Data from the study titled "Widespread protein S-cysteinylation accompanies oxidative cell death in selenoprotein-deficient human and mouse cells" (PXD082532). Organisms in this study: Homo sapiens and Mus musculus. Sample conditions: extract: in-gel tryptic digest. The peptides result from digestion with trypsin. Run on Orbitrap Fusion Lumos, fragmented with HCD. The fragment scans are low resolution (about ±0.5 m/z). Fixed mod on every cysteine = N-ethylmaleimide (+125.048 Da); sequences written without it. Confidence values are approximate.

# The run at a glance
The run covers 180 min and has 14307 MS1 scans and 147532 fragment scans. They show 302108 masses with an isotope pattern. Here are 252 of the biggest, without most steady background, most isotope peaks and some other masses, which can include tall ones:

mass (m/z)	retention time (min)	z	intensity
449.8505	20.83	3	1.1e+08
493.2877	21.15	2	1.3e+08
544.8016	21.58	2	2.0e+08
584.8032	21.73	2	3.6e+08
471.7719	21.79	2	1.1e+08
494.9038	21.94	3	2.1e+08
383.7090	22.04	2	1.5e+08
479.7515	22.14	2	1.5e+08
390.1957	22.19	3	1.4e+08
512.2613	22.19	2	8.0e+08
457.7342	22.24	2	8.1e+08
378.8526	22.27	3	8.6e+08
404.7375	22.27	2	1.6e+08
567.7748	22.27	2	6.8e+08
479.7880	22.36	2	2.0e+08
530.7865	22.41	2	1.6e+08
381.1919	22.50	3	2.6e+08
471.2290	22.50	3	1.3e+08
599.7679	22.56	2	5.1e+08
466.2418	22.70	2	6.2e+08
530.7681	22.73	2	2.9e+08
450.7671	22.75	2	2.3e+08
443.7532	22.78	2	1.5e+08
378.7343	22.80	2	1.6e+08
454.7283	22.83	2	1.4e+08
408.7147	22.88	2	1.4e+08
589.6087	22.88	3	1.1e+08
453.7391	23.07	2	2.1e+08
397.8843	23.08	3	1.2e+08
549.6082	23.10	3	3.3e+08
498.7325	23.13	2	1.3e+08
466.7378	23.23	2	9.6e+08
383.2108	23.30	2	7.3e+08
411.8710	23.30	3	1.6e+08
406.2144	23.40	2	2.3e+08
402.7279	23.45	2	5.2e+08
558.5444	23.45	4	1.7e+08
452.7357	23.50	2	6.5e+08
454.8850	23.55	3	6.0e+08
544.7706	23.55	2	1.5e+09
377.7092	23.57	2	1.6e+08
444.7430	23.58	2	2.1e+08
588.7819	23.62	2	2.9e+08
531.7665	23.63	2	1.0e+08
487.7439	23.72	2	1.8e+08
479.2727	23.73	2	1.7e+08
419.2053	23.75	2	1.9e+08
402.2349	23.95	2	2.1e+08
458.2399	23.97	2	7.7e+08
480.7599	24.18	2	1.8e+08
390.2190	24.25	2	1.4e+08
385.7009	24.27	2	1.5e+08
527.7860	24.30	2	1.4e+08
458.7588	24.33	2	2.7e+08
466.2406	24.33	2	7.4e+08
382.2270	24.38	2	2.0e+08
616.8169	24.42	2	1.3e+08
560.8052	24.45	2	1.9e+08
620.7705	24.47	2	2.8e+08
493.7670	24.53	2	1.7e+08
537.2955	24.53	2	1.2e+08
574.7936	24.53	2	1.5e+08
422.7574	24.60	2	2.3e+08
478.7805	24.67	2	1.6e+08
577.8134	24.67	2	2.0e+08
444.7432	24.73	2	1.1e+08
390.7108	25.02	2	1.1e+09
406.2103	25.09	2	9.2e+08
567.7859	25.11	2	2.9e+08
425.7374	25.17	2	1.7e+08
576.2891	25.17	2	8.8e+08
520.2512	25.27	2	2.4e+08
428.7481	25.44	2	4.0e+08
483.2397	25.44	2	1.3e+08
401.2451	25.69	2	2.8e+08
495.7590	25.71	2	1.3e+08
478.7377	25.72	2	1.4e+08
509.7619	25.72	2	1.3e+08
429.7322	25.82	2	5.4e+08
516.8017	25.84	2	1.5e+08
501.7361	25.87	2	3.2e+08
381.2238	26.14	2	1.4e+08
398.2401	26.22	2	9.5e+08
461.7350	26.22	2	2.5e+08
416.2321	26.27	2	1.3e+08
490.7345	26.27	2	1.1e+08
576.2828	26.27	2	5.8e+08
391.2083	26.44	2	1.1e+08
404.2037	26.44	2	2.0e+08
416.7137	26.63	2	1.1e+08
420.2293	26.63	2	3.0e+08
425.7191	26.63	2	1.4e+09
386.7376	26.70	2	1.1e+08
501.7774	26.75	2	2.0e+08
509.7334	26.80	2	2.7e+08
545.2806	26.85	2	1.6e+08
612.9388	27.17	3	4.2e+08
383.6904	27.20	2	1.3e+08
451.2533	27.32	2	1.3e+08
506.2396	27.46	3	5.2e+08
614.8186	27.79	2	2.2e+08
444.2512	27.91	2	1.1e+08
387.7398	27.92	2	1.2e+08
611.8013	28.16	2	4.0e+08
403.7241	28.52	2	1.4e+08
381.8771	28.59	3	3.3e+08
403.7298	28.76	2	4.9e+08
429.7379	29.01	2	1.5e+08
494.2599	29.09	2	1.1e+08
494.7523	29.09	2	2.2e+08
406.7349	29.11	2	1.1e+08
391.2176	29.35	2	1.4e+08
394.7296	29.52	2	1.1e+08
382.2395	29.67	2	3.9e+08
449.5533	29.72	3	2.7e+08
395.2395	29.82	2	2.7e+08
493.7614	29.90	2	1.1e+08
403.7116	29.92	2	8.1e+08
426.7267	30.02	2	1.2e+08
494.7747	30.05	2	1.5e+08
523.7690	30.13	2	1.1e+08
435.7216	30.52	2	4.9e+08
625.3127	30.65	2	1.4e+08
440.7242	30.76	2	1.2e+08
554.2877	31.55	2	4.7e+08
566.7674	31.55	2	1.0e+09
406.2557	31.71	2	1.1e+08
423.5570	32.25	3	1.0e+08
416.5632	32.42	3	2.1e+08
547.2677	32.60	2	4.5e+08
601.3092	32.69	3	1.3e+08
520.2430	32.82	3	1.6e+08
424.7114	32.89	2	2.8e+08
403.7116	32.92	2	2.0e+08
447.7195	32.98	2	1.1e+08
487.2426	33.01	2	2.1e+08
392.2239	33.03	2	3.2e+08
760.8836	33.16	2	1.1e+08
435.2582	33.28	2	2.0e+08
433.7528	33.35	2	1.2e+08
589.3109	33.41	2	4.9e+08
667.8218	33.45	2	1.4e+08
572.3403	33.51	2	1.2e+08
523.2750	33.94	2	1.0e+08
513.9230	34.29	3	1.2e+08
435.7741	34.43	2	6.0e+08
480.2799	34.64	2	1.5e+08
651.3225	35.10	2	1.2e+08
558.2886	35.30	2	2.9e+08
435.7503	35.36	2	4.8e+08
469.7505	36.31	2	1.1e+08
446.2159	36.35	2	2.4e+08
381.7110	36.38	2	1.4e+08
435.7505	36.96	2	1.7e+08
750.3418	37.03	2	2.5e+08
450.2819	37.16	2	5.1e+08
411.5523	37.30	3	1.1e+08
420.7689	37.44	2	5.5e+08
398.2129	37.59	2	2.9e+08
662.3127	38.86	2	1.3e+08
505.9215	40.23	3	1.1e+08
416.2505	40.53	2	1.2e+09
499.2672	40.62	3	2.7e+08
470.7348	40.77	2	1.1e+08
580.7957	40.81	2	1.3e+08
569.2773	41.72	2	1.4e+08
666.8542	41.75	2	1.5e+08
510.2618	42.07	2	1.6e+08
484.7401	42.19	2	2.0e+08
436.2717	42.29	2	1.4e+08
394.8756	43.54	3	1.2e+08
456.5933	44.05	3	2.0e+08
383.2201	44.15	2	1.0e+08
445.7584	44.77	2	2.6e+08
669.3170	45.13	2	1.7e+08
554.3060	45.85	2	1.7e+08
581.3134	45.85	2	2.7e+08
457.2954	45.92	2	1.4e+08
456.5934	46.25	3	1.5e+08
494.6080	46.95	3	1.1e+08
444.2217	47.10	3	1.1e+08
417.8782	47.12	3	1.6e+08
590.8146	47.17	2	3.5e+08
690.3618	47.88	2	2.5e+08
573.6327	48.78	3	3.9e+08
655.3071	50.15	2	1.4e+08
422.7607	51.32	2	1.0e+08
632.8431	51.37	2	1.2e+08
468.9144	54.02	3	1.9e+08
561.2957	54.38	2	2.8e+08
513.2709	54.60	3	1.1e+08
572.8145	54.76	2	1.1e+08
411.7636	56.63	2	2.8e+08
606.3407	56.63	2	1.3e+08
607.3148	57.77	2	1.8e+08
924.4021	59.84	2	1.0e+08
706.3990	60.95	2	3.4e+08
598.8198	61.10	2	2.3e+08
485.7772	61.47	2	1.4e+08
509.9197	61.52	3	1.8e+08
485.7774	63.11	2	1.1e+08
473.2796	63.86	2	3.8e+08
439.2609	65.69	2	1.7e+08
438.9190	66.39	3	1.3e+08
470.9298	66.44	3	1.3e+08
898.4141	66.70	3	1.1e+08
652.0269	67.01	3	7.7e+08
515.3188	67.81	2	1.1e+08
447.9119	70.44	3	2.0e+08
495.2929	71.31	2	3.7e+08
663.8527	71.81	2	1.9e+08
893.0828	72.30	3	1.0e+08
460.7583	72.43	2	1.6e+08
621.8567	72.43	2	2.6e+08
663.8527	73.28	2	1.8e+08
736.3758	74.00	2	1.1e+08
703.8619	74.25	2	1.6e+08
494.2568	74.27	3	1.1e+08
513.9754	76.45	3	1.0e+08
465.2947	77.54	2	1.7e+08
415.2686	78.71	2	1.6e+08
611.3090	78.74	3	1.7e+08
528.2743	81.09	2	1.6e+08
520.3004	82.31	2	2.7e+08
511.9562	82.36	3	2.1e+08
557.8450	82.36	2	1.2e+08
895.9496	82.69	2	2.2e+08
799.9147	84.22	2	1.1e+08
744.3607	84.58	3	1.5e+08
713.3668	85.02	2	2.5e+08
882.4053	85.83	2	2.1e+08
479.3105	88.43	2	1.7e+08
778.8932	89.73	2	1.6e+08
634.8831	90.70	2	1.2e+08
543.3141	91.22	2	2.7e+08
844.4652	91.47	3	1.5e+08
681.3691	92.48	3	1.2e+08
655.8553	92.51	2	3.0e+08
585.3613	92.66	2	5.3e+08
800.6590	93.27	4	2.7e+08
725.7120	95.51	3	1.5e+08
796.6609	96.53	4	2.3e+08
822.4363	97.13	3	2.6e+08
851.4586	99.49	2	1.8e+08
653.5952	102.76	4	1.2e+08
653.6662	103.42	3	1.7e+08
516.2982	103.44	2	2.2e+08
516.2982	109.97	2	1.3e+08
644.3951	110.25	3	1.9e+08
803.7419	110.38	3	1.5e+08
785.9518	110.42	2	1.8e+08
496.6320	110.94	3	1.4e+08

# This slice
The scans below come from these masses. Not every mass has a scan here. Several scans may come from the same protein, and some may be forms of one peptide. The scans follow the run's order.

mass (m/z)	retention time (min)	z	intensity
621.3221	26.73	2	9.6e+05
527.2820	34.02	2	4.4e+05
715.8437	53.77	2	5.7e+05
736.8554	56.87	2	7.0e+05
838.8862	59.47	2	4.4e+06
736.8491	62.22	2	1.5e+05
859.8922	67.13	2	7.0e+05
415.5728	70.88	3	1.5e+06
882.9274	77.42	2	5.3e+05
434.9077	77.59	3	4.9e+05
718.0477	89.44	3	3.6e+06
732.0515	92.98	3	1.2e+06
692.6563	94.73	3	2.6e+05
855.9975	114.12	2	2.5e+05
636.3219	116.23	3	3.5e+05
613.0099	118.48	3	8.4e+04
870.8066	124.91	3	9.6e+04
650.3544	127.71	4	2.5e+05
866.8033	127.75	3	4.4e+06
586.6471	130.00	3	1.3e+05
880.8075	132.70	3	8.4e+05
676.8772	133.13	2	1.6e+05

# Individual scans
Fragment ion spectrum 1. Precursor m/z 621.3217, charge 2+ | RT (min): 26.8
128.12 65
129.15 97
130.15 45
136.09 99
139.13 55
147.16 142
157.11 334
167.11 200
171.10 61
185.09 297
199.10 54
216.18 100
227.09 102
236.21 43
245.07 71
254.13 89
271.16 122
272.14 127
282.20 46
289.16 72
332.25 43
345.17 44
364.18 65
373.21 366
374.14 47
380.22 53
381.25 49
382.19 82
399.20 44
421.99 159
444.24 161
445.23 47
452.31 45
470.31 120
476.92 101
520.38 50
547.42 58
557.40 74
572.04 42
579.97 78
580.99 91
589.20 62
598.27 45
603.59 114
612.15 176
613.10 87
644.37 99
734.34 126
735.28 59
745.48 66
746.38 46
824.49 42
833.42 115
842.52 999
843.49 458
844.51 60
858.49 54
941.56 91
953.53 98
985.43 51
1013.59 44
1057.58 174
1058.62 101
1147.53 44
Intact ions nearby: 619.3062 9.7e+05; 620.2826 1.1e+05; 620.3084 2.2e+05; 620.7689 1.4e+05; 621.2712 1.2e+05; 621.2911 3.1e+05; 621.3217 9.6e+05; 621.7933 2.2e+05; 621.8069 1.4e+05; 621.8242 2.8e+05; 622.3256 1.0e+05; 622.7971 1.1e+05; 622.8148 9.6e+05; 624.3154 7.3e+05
Proposed peptide: (+42.01)-AASQPTSLAPEK
Assignment confidence: 80%
Competing matches: another sequence or form - 20%
Interpreted peaks: 129.15 [y1-H2O], 147.16 [y1], 157.11 [a2], 167.11 [b2-H2O], 185.09 [b2], 254.13 [b3-H2O], 272.14 [b3], 373.21 [y3], 374.14 [y3 isotope], 382.19 [b4-H2O], 421.99 [y8^2+], 444.24 [y4], 445.23 [y4 isotope], 476.92 [y9-H2O^2+], 557.40 [y5], 598.27 [b6], 612.15 [parent-H2O^2+], 644.37 [y6], 745.48 [y7], 824.49 [y8-H2O], 842.52 [y8], 843.49 [y8 isotope], 953.53 [y9-NH3], 1057.58 [y10], 1058.62 [y10 isotope]

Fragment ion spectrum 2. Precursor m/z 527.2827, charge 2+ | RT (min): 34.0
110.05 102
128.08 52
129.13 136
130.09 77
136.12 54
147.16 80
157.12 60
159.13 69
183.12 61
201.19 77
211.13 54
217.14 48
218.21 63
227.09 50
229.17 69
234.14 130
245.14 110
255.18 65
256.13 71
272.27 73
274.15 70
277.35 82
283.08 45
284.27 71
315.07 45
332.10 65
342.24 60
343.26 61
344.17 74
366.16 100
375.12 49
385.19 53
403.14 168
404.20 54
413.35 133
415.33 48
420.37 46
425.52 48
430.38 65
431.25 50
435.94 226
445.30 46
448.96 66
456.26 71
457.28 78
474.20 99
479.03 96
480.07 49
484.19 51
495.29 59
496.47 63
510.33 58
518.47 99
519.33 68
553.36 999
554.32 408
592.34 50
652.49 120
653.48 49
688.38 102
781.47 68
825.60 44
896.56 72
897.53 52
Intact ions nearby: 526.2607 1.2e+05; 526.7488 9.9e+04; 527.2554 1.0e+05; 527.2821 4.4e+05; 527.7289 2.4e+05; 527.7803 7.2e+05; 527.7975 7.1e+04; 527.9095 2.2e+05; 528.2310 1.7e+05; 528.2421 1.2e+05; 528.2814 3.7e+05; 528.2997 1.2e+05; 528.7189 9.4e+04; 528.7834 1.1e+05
Proposed peptide: (+42.01)-DAHLLVESK
Assignment confidence: 85%
Competing matches: another sequence or form - 15%
Interpreted peaks: 110.05 [imm. H], 129.13 [y1-H2O], 147.16 [y1], 201.19 [a2], 211.13 [b2-H2O], 217.14 [y2-NH3], 229.17 [b2], 234.14 [y2], 366.16 [b3], 413.35 [y7^2+], 518.47 [parent-H2O^2+], 592.34 [b5], 688.38 [y6], 896.56 [y8], 897.53 [y8 isotope]

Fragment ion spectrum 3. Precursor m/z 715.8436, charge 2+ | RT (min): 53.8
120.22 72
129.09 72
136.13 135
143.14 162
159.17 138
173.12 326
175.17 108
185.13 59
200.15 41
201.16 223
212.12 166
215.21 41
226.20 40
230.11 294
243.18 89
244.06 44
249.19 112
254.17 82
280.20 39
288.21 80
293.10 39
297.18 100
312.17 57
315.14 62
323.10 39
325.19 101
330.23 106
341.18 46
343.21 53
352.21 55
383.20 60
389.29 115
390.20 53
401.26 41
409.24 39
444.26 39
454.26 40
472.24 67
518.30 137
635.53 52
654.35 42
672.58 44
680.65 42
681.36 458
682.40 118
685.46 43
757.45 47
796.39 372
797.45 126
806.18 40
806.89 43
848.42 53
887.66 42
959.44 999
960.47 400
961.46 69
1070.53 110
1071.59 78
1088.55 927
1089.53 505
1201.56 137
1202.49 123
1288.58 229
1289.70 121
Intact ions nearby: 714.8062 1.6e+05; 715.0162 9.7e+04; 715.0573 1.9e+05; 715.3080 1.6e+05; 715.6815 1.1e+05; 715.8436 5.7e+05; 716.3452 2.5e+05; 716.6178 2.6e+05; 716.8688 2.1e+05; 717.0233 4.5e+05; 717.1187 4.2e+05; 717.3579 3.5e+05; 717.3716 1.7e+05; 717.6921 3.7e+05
Proposed peptide: AASLEYDYETIR
Assignment confidence: 99%
Competing matches: none
Interpreted peaks: 136.13 [imm. Y], 143.14 [b2], 175.17 [y1], 212.12 [b3-H2O], 230.11 [b3], 288.21 [y2], 315.14 [a4], 325.19 [b4-H2O], 343.21 [b4], 389.29 [y3], 444.26 [a5], 454.26 [b5-H2O], 472.24 [b5], 518.30 [y4], 681.36 [y5], 682.40 [y5 isotope], 796.39 [y6], 797.45 [y6 isotope], 959.44 [y7], 960.47 [y7 isotope], 1070.53 [y8-H2O], 1071.59 [y8-H2O isotope], 1088.55 [y8], 1089.53 [y8 isotope], 1201.56 [y9], 1202.49 [y9 isotope], 1288.58 [y10], 1289.70 [y10 isotope]

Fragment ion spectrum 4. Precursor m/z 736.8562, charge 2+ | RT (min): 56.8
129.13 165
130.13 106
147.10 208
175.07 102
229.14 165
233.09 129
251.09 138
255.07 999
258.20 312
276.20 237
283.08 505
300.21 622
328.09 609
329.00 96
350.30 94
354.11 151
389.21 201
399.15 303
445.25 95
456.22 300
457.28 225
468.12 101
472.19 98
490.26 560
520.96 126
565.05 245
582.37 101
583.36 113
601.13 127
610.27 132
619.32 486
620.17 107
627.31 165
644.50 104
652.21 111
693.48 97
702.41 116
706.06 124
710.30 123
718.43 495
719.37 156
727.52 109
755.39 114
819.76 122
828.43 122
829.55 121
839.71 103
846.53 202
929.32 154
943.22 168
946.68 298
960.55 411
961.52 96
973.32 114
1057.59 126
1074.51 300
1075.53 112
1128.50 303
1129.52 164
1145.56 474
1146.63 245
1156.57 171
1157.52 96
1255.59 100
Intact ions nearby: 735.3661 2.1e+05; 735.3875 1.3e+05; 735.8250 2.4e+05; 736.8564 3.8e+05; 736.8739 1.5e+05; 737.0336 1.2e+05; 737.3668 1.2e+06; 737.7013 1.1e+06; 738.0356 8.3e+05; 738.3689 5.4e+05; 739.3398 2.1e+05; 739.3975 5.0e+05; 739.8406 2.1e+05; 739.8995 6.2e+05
Proposed peptide: CVANNQVETLEK
Assignment confidence: 99%
Competing matches: none
Interpreted peaks: 129.13 [y1-H2O], 147.10 [y1], 276.20 [y2], 300.21 [a2], 328.09 [b2], 389.21 [y3], 399.15 [b3], 490.26 [y4], 610.27 [b5-NH3], 619.32 [y5], 620.17 [y5 isotope], 627.31 [b5], 718.43 [y6], 719.37 [y6 isotope], 755.39 [b6], 828.43 [y7-H2O], 846.53 [y7], 960.55 [y8], 961.52 [y8 isotope], 1074.51 [y9], 1075.53 [y9 isotope], 1128.50 [y10-NH3], 1129.52 [y10-NH3 isotope], 1145.56 [y10], 1146.63 [y10 isotope]

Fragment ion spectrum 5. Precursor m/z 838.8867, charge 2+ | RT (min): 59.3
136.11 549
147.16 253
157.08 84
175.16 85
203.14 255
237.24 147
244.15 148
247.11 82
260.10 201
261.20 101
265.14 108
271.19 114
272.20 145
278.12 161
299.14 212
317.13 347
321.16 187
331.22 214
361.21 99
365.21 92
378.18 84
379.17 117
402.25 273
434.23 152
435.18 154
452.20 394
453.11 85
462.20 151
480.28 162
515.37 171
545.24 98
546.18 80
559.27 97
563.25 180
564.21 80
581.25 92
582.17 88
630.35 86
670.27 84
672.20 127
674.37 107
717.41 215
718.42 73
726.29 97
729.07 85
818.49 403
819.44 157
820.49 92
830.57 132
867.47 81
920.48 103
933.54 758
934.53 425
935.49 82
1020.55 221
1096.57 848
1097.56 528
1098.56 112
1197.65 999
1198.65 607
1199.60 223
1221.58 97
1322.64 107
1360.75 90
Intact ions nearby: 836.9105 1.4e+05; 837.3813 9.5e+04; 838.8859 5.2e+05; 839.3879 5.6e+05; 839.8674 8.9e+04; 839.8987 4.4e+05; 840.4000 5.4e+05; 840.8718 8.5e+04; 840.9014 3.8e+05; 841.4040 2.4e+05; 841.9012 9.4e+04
Proposed peptide: SDGGYTYDTSDLAAIK
Assignment confidence: 99%
Competing matches: none
Interpreted peaks: 136.11 [imm. Y], 147.16 [y1], 175.16 [a2], 203.14 [b2], 260.10 [b3], 299.14 [b4-H2O], 317.13 [b4], 331.22 [y3], 402.25 [y4], 452.20 [a5], 462.20 [b5-H2O], 480.28 [b5], 515.37 [y5], 563.25 [b6-H2O], 564.21 [b6-H2O isotope], 581.25 [b6], 630.35 [y6], 717.41 [y7], 718.42 [y7 isotope], 726.29 [b7-H2O], 818.49 [y8], 819.44 [y8 isotope], 933.54 [y9], 934.53 [y9 isotope], 1096.57 [y10], 1097.56 [y10 isotope], 1197.65 [y11], 1198.65 [y11 isotope], 1360.75 [y12]

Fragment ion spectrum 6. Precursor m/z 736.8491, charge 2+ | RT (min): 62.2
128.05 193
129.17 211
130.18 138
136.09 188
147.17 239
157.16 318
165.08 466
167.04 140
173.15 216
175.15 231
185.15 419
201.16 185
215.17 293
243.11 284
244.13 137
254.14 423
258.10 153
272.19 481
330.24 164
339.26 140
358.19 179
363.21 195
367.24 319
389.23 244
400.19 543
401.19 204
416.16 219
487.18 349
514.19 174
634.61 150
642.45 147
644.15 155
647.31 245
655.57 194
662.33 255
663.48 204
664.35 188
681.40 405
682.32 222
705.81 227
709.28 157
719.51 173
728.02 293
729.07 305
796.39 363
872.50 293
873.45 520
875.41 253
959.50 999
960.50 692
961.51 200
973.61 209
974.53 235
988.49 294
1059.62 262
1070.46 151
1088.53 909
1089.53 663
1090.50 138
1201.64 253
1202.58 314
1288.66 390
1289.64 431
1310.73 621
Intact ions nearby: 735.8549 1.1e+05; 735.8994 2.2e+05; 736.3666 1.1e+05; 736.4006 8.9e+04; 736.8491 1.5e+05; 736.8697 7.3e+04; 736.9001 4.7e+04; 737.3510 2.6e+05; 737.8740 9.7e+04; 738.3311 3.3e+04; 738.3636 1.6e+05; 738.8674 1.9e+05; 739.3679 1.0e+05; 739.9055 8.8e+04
Compared with scan 3, the neutral mass is about 42.01 Da heavier. The peaks in common include that scan's y1, y3, y5, y6, y7, y8, y9 and y10. Moved by the same mass: that scan's b2 to 185.15, b3 to 272.19, b5 to 514.19.
Proposed peptide: (+42.01)-AASLEYDYETIR
Assignment confidence: 85%
Competing matches: another sequence or form - 15%
Interpreted peaks: 136.09 [imm. Y], 157.16 [a2], 167.04 [b2-H2O], 175.15 [y1], 185.15 [b2], 254.14 [b3-H2O], 272.19 [b3], 367.24 [b4-H2O], 389.23 [y3], 514.19 [b5], 681.40 [y5], 682.32 [y5 isotope], 728.02 [parent-H2O^2+], 796.39 [y6], 959.50 [y7], 960.50 [y7 isotope], 1088.53 [y8], 1089.53 [y8 isotope], 1201.64 [y9], 1288.66 [y10]

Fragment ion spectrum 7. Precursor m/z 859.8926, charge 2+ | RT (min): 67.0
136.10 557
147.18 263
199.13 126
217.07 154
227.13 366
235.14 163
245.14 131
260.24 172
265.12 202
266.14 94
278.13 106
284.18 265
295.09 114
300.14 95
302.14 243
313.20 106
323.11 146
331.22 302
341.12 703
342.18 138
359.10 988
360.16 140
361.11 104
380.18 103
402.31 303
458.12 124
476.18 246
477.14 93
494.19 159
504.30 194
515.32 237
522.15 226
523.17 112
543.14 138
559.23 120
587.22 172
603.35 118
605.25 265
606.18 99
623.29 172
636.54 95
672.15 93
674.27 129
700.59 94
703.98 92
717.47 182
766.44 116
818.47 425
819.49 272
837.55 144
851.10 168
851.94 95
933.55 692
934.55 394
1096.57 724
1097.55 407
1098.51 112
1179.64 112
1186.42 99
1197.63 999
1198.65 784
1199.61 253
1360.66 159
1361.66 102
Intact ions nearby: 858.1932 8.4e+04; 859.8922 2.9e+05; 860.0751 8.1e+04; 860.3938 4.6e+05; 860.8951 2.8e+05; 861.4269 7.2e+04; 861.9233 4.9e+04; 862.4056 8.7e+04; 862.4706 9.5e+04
Relative to scan 5, the neutral mass is about 42.01 Da heavier. The peaks in common include scan 5's y4, y5, y7, y8, y9, y10, y11 and y12. Shifted by that mass: scan 5's b2 to 245.14, b3 to 302.14, b4 to 359.10, b5 to 522.15, b6 to 623.29.
Proposed peptide: (+42.01)-SDGGYTYDTSDLAAIK
Assignment confidence: 55%
Competing matches: another sequence or form - 45%
Interpreted peaks: 136.10 [imm. Y], 147.18 [y1], 217.07 [a2], 227.13 [b2-H2O], 245.14 [b2], 260.24 [y2], 284.18 [b3-H2O], 302.14 [b3], 313.20 [y3-H2O], 331.22 [y3], 341.12 [b4-H2O], 359.10 [b4], 360.16 [b4 isotope], 402.31 [y4], 494.19 [a5], 515.32 [y5], 522.15 [b5], 605.25 [b6-H2O], 606.18 [b6-H2O isotope], 623.29 [b6], 717.47 [y7], 818.47 [y8], 819.49 [y8 isotope], 851.10 [parent-H2O^2+], 933.55 [y9], 934.55 [y9 isotope], 1096.57 [y10], 1097.55 [y10 isotope], 1179.64 [y11-H2O], 1186.42 [b11-H2O], 1197.63 [y11], 1198.65 [y11 isotope], 1360.66 [y12], 1361.66 [y12 isotope]

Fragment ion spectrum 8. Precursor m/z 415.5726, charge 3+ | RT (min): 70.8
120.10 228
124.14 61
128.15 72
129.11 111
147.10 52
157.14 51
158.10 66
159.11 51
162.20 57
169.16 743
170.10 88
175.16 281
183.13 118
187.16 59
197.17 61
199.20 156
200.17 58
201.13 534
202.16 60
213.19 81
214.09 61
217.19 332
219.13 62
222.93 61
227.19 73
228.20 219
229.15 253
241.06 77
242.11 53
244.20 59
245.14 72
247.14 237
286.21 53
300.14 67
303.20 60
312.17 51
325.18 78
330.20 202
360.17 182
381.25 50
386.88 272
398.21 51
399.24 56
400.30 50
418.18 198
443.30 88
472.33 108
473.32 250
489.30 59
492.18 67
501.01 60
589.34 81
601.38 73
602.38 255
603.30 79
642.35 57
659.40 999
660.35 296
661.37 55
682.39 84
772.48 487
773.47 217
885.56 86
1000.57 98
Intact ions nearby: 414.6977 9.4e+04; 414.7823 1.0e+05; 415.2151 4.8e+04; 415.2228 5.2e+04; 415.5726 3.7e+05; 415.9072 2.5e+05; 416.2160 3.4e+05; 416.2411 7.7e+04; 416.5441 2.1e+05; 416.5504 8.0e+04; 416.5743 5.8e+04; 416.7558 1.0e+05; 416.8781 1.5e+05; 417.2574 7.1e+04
Proposed peptide: LMDLLGEGLKR
Assignment confidence: 99%
Competing matches: none
Interpreted peaks: 157.14 [y1-H2O], 158.10 [y1-NH3], 175.16 [y1], 201.13 [y5^3+], 217.19 [a2], 227.19 [b2-H2O], 245.14 [b2], 286.21 [y2-NH3], 303.20 [y2], 330.20 [y6^2+], 360.17 [b3], 386.88 [y7^2+ or b7^2+], 399.24 [y3-NH3], 443.30 [y8^2+], 473.32 [y4], 501.01 [y9^2+], 602.38 [y5], 603.30 [y5 isotope], 642.35 [y6-NH3], 659.40 [y6], 660.35 [y6 isotope], 772.48 [y7], 773.47 [y7 isotope], 885.56 [y8], 1000.57 [y9]

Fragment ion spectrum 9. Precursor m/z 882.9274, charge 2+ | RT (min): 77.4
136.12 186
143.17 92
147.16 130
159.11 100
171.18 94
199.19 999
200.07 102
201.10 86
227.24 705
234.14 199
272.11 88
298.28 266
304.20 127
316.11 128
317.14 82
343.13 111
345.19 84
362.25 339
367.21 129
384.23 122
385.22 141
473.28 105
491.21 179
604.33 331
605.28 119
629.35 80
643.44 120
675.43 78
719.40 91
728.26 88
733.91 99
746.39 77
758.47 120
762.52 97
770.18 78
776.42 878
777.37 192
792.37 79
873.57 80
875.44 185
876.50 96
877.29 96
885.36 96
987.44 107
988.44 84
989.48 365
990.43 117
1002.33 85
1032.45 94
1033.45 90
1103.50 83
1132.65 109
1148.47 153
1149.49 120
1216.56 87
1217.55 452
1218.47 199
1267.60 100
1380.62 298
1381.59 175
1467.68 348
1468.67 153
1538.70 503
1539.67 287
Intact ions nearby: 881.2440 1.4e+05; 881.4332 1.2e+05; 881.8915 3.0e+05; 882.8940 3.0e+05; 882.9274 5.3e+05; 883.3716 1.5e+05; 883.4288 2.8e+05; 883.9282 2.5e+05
Proposed peptide: LIASYCNVGDIEGASK
Assignment confidence: 99%
Competing matches: none
Interpreted peaks: 136.12 [imm. Y], 147.16 [y1], 199.19 [a2], 227.24 [b2], 234.14 [y2], 298.28 [b3], 345.19 [y4-NH3], 362.25 [y4], 367.21 [b4-H2O], 385.22 [b4], 473.28 [y5-H2O], 491.21 [y5], 604.33 [y6], 605.28 [y6 isotope], 719.40 [y7], 758.47 [b6-H2O or y8-H2O], 770.18 [y14^2+], 776.42 [y8 or b6], 873.57 [b7-NH3], 875.44 [y9], 876.50 [y9 isotope], 989.48 [y10], 990.43 [y10 isotope], 1217.55 [y11], 1218.47 [y11 isotope], 1380.62 [y12], 1381.59 [y12 isotope], 1467.68 [y13], 1468.67 [y13 isotope], 1538.70 [y14], 1539.67 [y14 isotope]

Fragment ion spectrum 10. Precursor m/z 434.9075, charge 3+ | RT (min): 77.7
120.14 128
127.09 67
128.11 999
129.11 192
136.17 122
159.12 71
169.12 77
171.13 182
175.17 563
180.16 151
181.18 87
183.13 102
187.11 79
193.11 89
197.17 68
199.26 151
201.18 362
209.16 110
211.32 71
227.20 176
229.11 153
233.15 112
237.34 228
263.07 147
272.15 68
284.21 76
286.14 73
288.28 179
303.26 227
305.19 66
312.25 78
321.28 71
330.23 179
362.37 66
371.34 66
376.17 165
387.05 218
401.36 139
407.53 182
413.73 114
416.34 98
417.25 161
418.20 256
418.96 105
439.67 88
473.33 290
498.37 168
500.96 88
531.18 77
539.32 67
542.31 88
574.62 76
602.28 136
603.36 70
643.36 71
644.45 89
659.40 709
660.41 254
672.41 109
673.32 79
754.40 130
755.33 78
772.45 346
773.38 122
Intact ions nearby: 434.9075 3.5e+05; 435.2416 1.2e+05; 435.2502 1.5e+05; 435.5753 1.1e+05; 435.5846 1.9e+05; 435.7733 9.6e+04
Relative to scan 8, this peptide measures about 58.00 Da heavier. Shared peaks include scan 8's y1, y2, y4, y6, y6^2+ and y7. Moved by the same mass: that scan's b3 to 418.20.
Proposed peptide: (+42.01)-LM(+15.99)DLLGEGLKR
Assignment confidence: 90%
Competing matches: none
Interpreted peaks: 128.11 [a1], 175.17 [y1], 237.34 [y4^2+], 303.26 [y2], 321.28 [y6-H2O^2+], 330.23 [y6^2+], 387.05 [y7^2+], 416.34 [y3], 418.20 [b3], 473.33 [y4], 500.96 [y9^2+ or b9^2+], 531.18 [b4], 574.62 [y10^2+], 644.45 [b5], 659.40 [y6], 660.41 [y6 isotope], 772.45 [y7], 773.38 [y7 isotope]

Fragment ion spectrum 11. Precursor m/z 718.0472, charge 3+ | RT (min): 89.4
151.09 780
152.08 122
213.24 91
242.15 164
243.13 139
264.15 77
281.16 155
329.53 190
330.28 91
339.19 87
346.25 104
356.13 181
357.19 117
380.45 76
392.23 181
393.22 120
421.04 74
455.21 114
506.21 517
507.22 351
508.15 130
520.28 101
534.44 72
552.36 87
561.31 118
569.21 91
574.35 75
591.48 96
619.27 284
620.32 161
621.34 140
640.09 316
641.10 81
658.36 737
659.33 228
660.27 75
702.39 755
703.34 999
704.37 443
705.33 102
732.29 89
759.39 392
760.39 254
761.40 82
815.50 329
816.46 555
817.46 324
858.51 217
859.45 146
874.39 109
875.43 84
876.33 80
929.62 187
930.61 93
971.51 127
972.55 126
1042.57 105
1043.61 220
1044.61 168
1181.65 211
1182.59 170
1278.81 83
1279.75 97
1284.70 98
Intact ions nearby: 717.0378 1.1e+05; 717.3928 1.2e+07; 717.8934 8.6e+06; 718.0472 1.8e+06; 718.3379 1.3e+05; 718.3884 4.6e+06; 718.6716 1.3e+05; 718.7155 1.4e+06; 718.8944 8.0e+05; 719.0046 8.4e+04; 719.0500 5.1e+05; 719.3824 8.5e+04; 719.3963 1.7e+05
Proposed peptide: AAYPDLENPPLLVTPSQQAK
Assignment confidence: 99%
Competing matches: none
Interpreted peaks: 281.16 [y5^2+], 346.25 [y3], 380.45 [y7^2+], 561.31 [y5], 591.48 [y11^2+ or b11^2+], 640.09 [y12^2+], 658.36 [y6], 659.33 [y6 isotope], 759.39 [y7], 858.51 [y8], 859.45 [y8 isotope], 874.39 [b8], 971.51 [b9 or y9], 1181.65 [y11 or b11], 1278.81 [y12]

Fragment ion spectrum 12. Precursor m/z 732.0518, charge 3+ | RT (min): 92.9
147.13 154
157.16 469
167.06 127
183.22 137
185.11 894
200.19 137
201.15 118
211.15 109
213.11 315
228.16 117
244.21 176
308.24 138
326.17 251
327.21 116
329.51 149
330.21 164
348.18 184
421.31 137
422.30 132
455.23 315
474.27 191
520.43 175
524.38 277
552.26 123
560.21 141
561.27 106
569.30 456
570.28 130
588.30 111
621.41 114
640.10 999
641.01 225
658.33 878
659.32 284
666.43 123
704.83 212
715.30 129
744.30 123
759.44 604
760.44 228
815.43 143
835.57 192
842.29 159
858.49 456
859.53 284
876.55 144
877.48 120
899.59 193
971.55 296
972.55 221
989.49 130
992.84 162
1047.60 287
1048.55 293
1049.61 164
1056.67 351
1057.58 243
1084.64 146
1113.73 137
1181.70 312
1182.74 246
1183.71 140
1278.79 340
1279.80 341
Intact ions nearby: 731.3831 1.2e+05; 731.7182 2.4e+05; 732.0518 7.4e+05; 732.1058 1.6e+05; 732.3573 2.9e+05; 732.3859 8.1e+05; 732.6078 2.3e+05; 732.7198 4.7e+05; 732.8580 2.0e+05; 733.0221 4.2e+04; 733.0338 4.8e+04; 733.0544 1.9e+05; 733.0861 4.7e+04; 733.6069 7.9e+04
Against scan 11, this peptide measures about 42.01 Da heavier. The peaks in common include that scan's y5, y6, y7, y8, y12 and y12^2+.
Proposed peptide: (+42.01)-AAYPDLENPPLLVTPSQQAK
Assignment confidence: 80%
Competing matches: another sequence or form - 20%
Interpreted peaks: 147.13 [y1], 157.16 [a2], 167.06 [b2-H2O], 185.11 [b2], 200.19 [y2-H2O], 330.21 [b3-H2O], 348.18 [b3], 474.27 [y4], 560.21 [b5], 561.27 [y5], 640.10 [y12^2+], 658.33 [y6], 659.32 [y6 isotope], 759.44 [y7], 760.44 [y7 isotope], 858.49 [y8], 859.53 [y8 isotope], 971.55 [y9], 972.55 [y9 isotope], 989.49 [b18^2+], 1084.64 [y10], 1181.70 [y11], 1182.74 [y11 isotope], 1278.79 [y12], 1279.80 [y12 isotope]

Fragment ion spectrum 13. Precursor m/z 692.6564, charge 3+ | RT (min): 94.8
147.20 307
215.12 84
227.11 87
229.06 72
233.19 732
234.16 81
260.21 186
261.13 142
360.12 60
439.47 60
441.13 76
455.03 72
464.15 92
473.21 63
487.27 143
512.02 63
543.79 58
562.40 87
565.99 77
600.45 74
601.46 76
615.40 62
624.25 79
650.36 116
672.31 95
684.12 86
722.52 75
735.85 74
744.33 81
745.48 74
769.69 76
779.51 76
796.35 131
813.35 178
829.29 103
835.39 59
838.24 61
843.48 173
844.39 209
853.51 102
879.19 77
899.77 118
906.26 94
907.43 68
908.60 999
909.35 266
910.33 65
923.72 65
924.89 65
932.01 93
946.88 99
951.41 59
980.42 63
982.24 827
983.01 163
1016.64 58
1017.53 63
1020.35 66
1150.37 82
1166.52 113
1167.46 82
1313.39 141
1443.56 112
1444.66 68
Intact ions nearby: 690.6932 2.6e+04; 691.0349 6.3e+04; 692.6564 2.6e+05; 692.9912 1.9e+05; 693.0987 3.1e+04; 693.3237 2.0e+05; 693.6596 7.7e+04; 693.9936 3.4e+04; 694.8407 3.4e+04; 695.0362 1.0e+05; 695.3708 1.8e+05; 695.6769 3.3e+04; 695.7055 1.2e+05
Proposed peptide: LFECDRDQMYYNLLK
Assignment confidence: 99%
Competing matches: none
Interpreted peaks: 147.20 [y1], 233.19 [a2], 260.21 [y2], 473.21 [y7^2+], 487.27 [y4], 650.36 [y5], 672.31 [y10^2+], 796.35 [y6-NH3], 813.35 [y6], 843.48 [b12-H2O^2+], 908.60 [y13^2+], 982.24 [y14^2+]

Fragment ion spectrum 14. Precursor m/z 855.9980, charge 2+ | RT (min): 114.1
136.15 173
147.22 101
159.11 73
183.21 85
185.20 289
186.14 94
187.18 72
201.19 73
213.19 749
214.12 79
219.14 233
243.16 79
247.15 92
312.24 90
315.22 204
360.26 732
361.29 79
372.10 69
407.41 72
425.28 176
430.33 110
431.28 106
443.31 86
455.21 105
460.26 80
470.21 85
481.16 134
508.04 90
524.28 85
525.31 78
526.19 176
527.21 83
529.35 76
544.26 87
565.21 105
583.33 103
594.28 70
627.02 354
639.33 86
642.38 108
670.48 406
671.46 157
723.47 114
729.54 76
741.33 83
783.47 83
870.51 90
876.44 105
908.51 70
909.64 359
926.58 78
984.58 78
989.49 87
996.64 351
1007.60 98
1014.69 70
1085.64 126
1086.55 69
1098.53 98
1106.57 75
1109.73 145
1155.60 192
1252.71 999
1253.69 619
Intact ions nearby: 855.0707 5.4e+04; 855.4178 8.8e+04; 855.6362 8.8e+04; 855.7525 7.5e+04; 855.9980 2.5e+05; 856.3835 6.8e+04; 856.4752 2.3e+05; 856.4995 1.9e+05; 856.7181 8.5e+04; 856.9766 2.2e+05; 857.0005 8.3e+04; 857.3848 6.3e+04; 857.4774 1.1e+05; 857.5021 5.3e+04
Proposed peptide: IVFVPGCSIPLTIVK
Assignment confidence: 99%
Competing matches: none
Interpreted peaks: 147.22 [y1], 185.20 [a2], 213.19 [b2], 360.26 [b3], 361.29 [b3 isotope], 443.31 [y4-NH3], 460.26 [y4], 627.02 [y11^2+], 670.48 [y6], 671.46 [y6 isotope], 783.47 [y7], 870.51 [y8], 1098.53 [y9], 1155.60 [y10], 1252.71 [y11], 1253.69 [y11 isotope]

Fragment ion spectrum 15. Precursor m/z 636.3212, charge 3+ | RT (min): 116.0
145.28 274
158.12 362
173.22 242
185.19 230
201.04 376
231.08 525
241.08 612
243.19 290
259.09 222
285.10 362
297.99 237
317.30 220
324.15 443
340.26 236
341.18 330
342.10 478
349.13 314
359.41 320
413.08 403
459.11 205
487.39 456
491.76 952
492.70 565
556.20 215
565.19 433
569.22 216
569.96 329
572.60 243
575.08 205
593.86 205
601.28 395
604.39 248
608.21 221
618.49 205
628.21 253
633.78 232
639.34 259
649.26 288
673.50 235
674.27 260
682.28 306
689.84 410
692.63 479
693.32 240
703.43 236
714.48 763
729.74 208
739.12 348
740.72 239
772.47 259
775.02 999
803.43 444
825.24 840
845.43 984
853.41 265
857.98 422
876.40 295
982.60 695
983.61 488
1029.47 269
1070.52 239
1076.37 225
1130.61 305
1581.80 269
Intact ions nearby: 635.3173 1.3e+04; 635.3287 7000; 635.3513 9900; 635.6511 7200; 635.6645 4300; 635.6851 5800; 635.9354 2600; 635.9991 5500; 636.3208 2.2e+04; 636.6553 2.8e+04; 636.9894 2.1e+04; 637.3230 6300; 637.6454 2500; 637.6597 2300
Proposed peptide: (+42.01)-DTTALSFFHMLNGAALR
Assignment confidence: 85%
Competing matches: another sequence or form - 15%
Interpreted peaks: 158.12 [b1], 231.08 [a2], 259.09 [b2], 341.18 [y3-H2O], 359.41 [y3], 487.39 [y5], 491.76 [y9^2+], 565.19 [y10^2+], 601.28 [y6], 673.50 [y12-H2O^2+], 682.28 [y12^2+], 714.48 [y7], 739.12 [y13^2+], 825.24 [y15^2+], 845.43 [y8], 857.98 [b16-H2O^2+], 982.60 [y9], 983.61 [y9 isotope]

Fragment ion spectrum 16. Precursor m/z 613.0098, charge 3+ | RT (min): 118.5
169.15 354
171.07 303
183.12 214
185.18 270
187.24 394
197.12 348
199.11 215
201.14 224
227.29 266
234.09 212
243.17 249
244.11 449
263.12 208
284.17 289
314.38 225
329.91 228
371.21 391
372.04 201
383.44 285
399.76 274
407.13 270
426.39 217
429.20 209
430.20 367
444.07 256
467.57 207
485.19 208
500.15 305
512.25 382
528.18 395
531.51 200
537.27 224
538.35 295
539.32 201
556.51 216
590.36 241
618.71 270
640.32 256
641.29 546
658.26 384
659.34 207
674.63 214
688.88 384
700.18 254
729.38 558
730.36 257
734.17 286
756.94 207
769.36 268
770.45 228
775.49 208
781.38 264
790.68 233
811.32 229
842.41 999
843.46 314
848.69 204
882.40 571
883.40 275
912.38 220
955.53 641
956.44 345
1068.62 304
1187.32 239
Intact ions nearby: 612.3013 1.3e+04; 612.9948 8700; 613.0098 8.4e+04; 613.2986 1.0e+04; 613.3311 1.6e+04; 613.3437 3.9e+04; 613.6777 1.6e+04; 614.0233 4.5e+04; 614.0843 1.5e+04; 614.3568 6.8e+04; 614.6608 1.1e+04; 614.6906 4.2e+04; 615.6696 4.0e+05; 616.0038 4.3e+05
Proposed peptide: LEDVALQILLACPVSK
Assignment confidence: 99%
Competing matches: none
Interpreted peaks: 234.09 [y2], 243.17 [b2], 429.20 [a4], 430.20 [y4], 528.18 [b5], 641.29 [b6], 658.26 [y5], 659.34 [y5 isotope], 729.38 [y6], 730.36 [y6 isotope], 769.36 [b7], 842.41 [y7], 843.46 [y7 isotope], 882.40 [b8], 883.40 [b8 isotope], 955.53 [y8], 956.44 [y8 isotope], 1068.62 [y9]

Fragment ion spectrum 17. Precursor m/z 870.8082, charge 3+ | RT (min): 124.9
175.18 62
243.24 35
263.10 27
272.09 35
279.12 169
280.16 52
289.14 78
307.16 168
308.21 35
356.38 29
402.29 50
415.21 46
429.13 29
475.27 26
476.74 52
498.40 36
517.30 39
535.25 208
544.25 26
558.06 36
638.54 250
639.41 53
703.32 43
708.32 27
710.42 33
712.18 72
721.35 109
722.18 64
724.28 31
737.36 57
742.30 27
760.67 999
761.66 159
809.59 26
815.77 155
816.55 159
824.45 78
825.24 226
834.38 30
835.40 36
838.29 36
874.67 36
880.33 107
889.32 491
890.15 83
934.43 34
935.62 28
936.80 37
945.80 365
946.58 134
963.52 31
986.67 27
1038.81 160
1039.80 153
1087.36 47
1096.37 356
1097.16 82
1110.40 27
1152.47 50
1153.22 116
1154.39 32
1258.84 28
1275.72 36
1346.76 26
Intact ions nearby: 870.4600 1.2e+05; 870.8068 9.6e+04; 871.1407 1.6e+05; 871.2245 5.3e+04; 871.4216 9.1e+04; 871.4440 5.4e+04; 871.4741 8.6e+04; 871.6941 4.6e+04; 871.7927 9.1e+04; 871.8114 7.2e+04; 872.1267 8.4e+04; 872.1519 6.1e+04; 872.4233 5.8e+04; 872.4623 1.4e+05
Proposed peptide: (+42.01)-TYLDWLEQPFPGAVPSLRPLLR
Assignment confidence: 75%
Competing matches: another sequence or form - 25%
Interpreted peaks: 175.18 [y1], 279.12 [a2], 289.14 [b2-H2O], 307.16 [b2], 402.29 [b3-H2O], 498.40 [y4], 517.30 [b4-H2O], 535.25 [b4], 638.54 [y12^2+], 712.18 [y13^2+], 721.35 [b5], 722.18 [b5 isotope], 760.67 [y14^2+], 815.77 [y15-H2O^2+], 824.45 [y15^2+], 834.38 [b6], 880.33 [y16-H2O^2+ or y16-NH3^2+], 889.32 [y16^2+], 945.80 [y17^2+], 963.52 [b7], 1038.81 [y18^2+], 1096.37 [y19^2+], 1275.72 [y12]

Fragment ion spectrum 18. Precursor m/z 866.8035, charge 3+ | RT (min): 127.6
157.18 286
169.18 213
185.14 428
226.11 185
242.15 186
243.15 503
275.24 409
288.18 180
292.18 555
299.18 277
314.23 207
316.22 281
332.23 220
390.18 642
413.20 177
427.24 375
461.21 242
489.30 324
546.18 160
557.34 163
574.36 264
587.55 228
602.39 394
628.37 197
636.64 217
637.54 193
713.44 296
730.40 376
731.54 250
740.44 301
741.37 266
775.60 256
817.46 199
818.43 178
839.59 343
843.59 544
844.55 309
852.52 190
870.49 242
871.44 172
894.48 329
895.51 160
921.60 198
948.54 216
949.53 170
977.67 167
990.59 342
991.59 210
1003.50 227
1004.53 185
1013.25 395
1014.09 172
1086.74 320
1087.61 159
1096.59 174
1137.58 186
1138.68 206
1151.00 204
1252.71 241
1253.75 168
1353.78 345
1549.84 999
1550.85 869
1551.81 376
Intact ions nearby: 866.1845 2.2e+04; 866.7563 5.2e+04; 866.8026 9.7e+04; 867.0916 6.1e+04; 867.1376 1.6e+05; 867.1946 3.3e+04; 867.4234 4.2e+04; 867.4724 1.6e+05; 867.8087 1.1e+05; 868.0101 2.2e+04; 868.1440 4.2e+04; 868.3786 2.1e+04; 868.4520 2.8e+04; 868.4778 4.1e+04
Proposed peptide: LANQFAIYKPVTDFFLQLVDAGK
Assignment confidence: 99%
Competing matches: none
Interpreted peaks: 157.18 [a2], 185.14 [b2], 275.24 [y3], 299.18 [b3], 390.18 [y4], 427.24 [b4], 489.30 [y5], 557.34 [b5-NH3], 574.36 [b5], 602.39 [y6], 628.37 [b6-NH3], 713.44 [y7-NH3], 730.40 [y7], 740.44 [b7-H2O], 775.60 [y14^2+], 839.59 [y15^2+], 843.59 [y8], 844.55 [y8 isotope], 977.67 [y17^2+], 990.59 [y9], 991.59 [y9 isotope], 1013.25 [y18^2+], 1086.74 [y19^2+], 1096.59 [b19-NH3^2+ or b19-H2O^2+], 1137.58 [y10], 1151.00 [y20^2+], 1252.71 [y11], 1253.75 [y11 isotope], 1353.78 [y12], 1549.84 [y14], 1550.85 [y14 isotope]

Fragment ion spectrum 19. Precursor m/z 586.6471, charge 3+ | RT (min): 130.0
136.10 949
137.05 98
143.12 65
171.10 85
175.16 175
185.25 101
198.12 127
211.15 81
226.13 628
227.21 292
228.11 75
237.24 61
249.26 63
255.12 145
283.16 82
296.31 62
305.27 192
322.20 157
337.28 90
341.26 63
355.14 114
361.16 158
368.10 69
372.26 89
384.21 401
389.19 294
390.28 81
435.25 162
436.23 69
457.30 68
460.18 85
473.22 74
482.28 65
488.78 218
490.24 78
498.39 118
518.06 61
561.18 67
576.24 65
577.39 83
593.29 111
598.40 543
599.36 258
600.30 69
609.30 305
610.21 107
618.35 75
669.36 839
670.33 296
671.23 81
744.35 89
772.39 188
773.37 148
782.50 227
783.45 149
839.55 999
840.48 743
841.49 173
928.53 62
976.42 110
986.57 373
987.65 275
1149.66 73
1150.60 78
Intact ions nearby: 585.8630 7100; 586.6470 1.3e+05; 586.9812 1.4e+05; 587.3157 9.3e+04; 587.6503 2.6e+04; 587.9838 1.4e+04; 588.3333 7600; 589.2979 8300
Proposed peptide: (+42.01)-VIEPQYFGLAYLFR
Assignment confidence: 85%
Competing matches: another sequence or form - 15%
Interpreted peaks: 136.10 [imm. Y], 175.16 [y1], 237.24 [b2-H2O], 255.12 [b2], 305.27 [y2-NH3 or b5^2+], 322.20 [y2], 384.21 [b3], 435.25 [y3], 460.18 [b7^2+], 488.78 [b8^2+], 598.40 [y4], 599.36 [y4 isotope], 609.30 [b5], 610.21 [b5 isotope], 669.36 [y5], 670.33 [y5 isotope], 744.35 [a6], 772.39 [b6], 782.50 [y6], 783.45 [y6 isotope], 839.55 [y7], 976.42 [b8], 986.57 [y8], 987.65 [y8 isotope], 1149.66 [y9]

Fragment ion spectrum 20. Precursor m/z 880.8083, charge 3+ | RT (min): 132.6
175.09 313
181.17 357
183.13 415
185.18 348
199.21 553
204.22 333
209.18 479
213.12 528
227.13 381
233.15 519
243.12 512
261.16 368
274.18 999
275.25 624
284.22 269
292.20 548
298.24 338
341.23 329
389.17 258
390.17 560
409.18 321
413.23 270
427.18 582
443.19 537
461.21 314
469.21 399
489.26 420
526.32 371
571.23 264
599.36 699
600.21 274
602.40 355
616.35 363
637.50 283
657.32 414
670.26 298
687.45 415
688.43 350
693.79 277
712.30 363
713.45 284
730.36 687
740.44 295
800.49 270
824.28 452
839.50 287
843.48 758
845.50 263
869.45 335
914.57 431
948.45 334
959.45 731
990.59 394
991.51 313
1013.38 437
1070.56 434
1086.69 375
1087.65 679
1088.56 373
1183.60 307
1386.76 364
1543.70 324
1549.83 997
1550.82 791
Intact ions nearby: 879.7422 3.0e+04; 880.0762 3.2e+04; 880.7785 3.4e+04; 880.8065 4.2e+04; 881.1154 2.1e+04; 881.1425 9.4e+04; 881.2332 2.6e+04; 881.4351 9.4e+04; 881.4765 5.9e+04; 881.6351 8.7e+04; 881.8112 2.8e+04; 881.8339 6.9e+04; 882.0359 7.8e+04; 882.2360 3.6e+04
Compared with scan 18, this peptide measures about 42.01 Da heavier. The peaks in common include scan 18's y6, y7, y8, y9, y14, y15^2+, y18^2+ and y19^2+. Shifted by that mass: scan 18's b2 to 227.13, b3 to 341.23, b4 to 469.21, b5 to 616.35.
Proposed peptide: (+42.01)-LANQFAIYKPVTDFFLQLVDAGK
Assignment confidence: 75%
Competing matches: another sequence or form - 25%
Interpreted peaks: 199.21 [a2], 204.22 [y2], 227.13 [b2], 341.23 [b3], 390.17 [y4], 413.23 [y8-H2O^2+], 469.21 [b4], 489.26 [y5], 602.40 [y6], 616.35 [b5], 670.26 [b6-NH3 or y18-NH3^3+], 687.45 [b6], 730.36 [y7], 800.49 [b7], 839.50 [y15^2+], 843.48 [y8], 990.59 [y9], 991.51 [y9 isotope], 1013.38 [y18^2+], 1086.69 [y19^2+], 1183.60 [b20^2+], 1549.83 [y14], 1550.82 [y14 isotope]

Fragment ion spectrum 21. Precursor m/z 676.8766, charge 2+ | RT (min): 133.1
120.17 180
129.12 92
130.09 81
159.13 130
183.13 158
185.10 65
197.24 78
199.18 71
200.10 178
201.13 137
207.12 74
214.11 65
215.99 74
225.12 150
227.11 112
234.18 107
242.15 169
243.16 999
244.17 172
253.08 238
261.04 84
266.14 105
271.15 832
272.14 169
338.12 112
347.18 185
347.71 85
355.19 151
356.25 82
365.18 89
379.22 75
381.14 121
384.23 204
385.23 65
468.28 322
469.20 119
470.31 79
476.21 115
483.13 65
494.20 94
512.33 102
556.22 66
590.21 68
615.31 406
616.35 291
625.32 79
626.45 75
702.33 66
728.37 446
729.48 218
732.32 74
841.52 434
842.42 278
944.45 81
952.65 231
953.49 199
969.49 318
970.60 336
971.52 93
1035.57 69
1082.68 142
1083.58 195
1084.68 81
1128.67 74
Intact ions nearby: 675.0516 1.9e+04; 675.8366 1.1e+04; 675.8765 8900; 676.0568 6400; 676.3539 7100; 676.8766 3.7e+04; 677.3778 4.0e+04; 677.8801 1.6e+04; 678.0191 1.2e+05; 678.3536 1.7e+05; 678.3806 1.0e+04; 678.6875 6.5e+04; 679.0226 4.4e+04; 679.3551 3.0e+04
Proposed peptide: (+42.01)-DLLQIIFSFSK
Assignment confidence: 70%
Competing matches: another sequence or form - 30%
Interpreted peaks: 120.17 [imm. F], 129.12 [y1-H2O], 234.18 [y2], 243.16 [a2], 253.08 [b2-H2O], 271.15 [b2], 381.14 [y3], 384.23 [b3], 385.23 [b3 isotope], 468.28 [y4], 469.20 [y4 isotope], 494.20 [b4-H2O], 512.33 [b4], 615.31 [y5], 625.32 [b5], 728.37 [y6], 729.48 [y6 isotope], 841.52 [y7], 842.42 [y7 isotope], 969.49 [y8], 1082.68 [y9]

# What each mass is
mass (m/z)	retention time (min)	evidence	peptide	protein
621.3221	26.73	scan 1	(+42.01)-AASQPTSLAPEK (uncertain)	MBOAT7, if the peptide is right
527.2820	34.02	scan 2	(+42.01)-DAHLLVESK	LRPPRC
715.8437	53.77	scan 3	AASLEYDYETIR	MBOAT7
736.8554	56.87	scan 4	CVANNQVETLEK	LRPPRC
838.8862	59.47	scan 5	SDGGYTYDTSDLAAIK	RARS1
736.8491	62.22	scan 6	(+42.01)-AASLEYDYETIR	MBOAT7
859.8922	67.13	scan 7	(+42.01)-SDGGYTYDTSDLAAIK (uncertain)	RARS1, if the peptide is right
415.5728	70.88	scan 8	LMDLLGEGLKR	RARS1
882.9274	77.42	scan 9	LIASYCNVGDIEGASK	LRPPRC
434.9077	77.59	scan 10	(+42.01)-LM(+15.99)DLLGEGLKR	RARS1
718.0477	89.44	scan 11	AAYPDLENPPLLVTPSQQAK	RARS1
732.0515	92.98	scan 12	(+42.01)-AAYPDLENPPLLVTPSQQAK (uncertain)	RARS1, if the peptide is right
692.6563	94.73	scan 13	LFECDRDQMYYNLLK	LRPPRC
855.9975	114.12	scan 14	IVFVPGCSIPLTIVK	RARS1
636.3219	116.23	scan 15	(+42.01)-DTTALSFFHMLNGAALR	LRPPRC
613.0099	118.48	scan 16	LEDVALQILLACPVSK	LRPPRC
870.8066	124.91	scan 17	(+42.01)-TYLDWLEQPFPGAVPSLRPLLR (uncertain)	MBOAT7, if the peptide is right
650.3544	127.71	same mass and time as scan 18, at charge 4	LANQFAIYKPVTDFFLQLVDAGK	LRPPRC
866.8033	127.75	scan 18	LANQFAIYKPVTDFFLQLVDAGK	LRPPRC
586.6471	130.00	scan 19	(+42.01)-VIEPQYFGLAYLFR	LRPPRC
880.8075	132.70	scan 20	(+42.01)-LANQFAIYKPVTDFFLQLVDAGK (uncertain)	LRPPRC, if the peptide is right
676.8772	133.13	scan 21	(+42.01)-DLLQIIFSFSK (uncertain)	LRPPRC, if the peptide is right

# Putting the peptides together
- Scans 2, 4, 9, 13, 15, 16, 18 and 19: 8 peptides of Leucine-rich PPR motif-containing protein, mitochondrial (LRPPRC, P42704, Homo sapiens). These scans cover residues 203-218, 350-365, 641-649, 783-799, 930-941, 949-963, 1210-1223 and 1244-1266 of its 1394 residues. Scans 20 and 21 may belong here too.
- Scans 5, 8, 10, 11 and 14: 4 peptides of Arginine--tRNA ligase, cytoplasmic (RARS1, P54136, Homo sapiens). These scans cover residues 90-109, 363-393 and 462-472 of its 660 residues. Scans 7 and 12 may belong here too.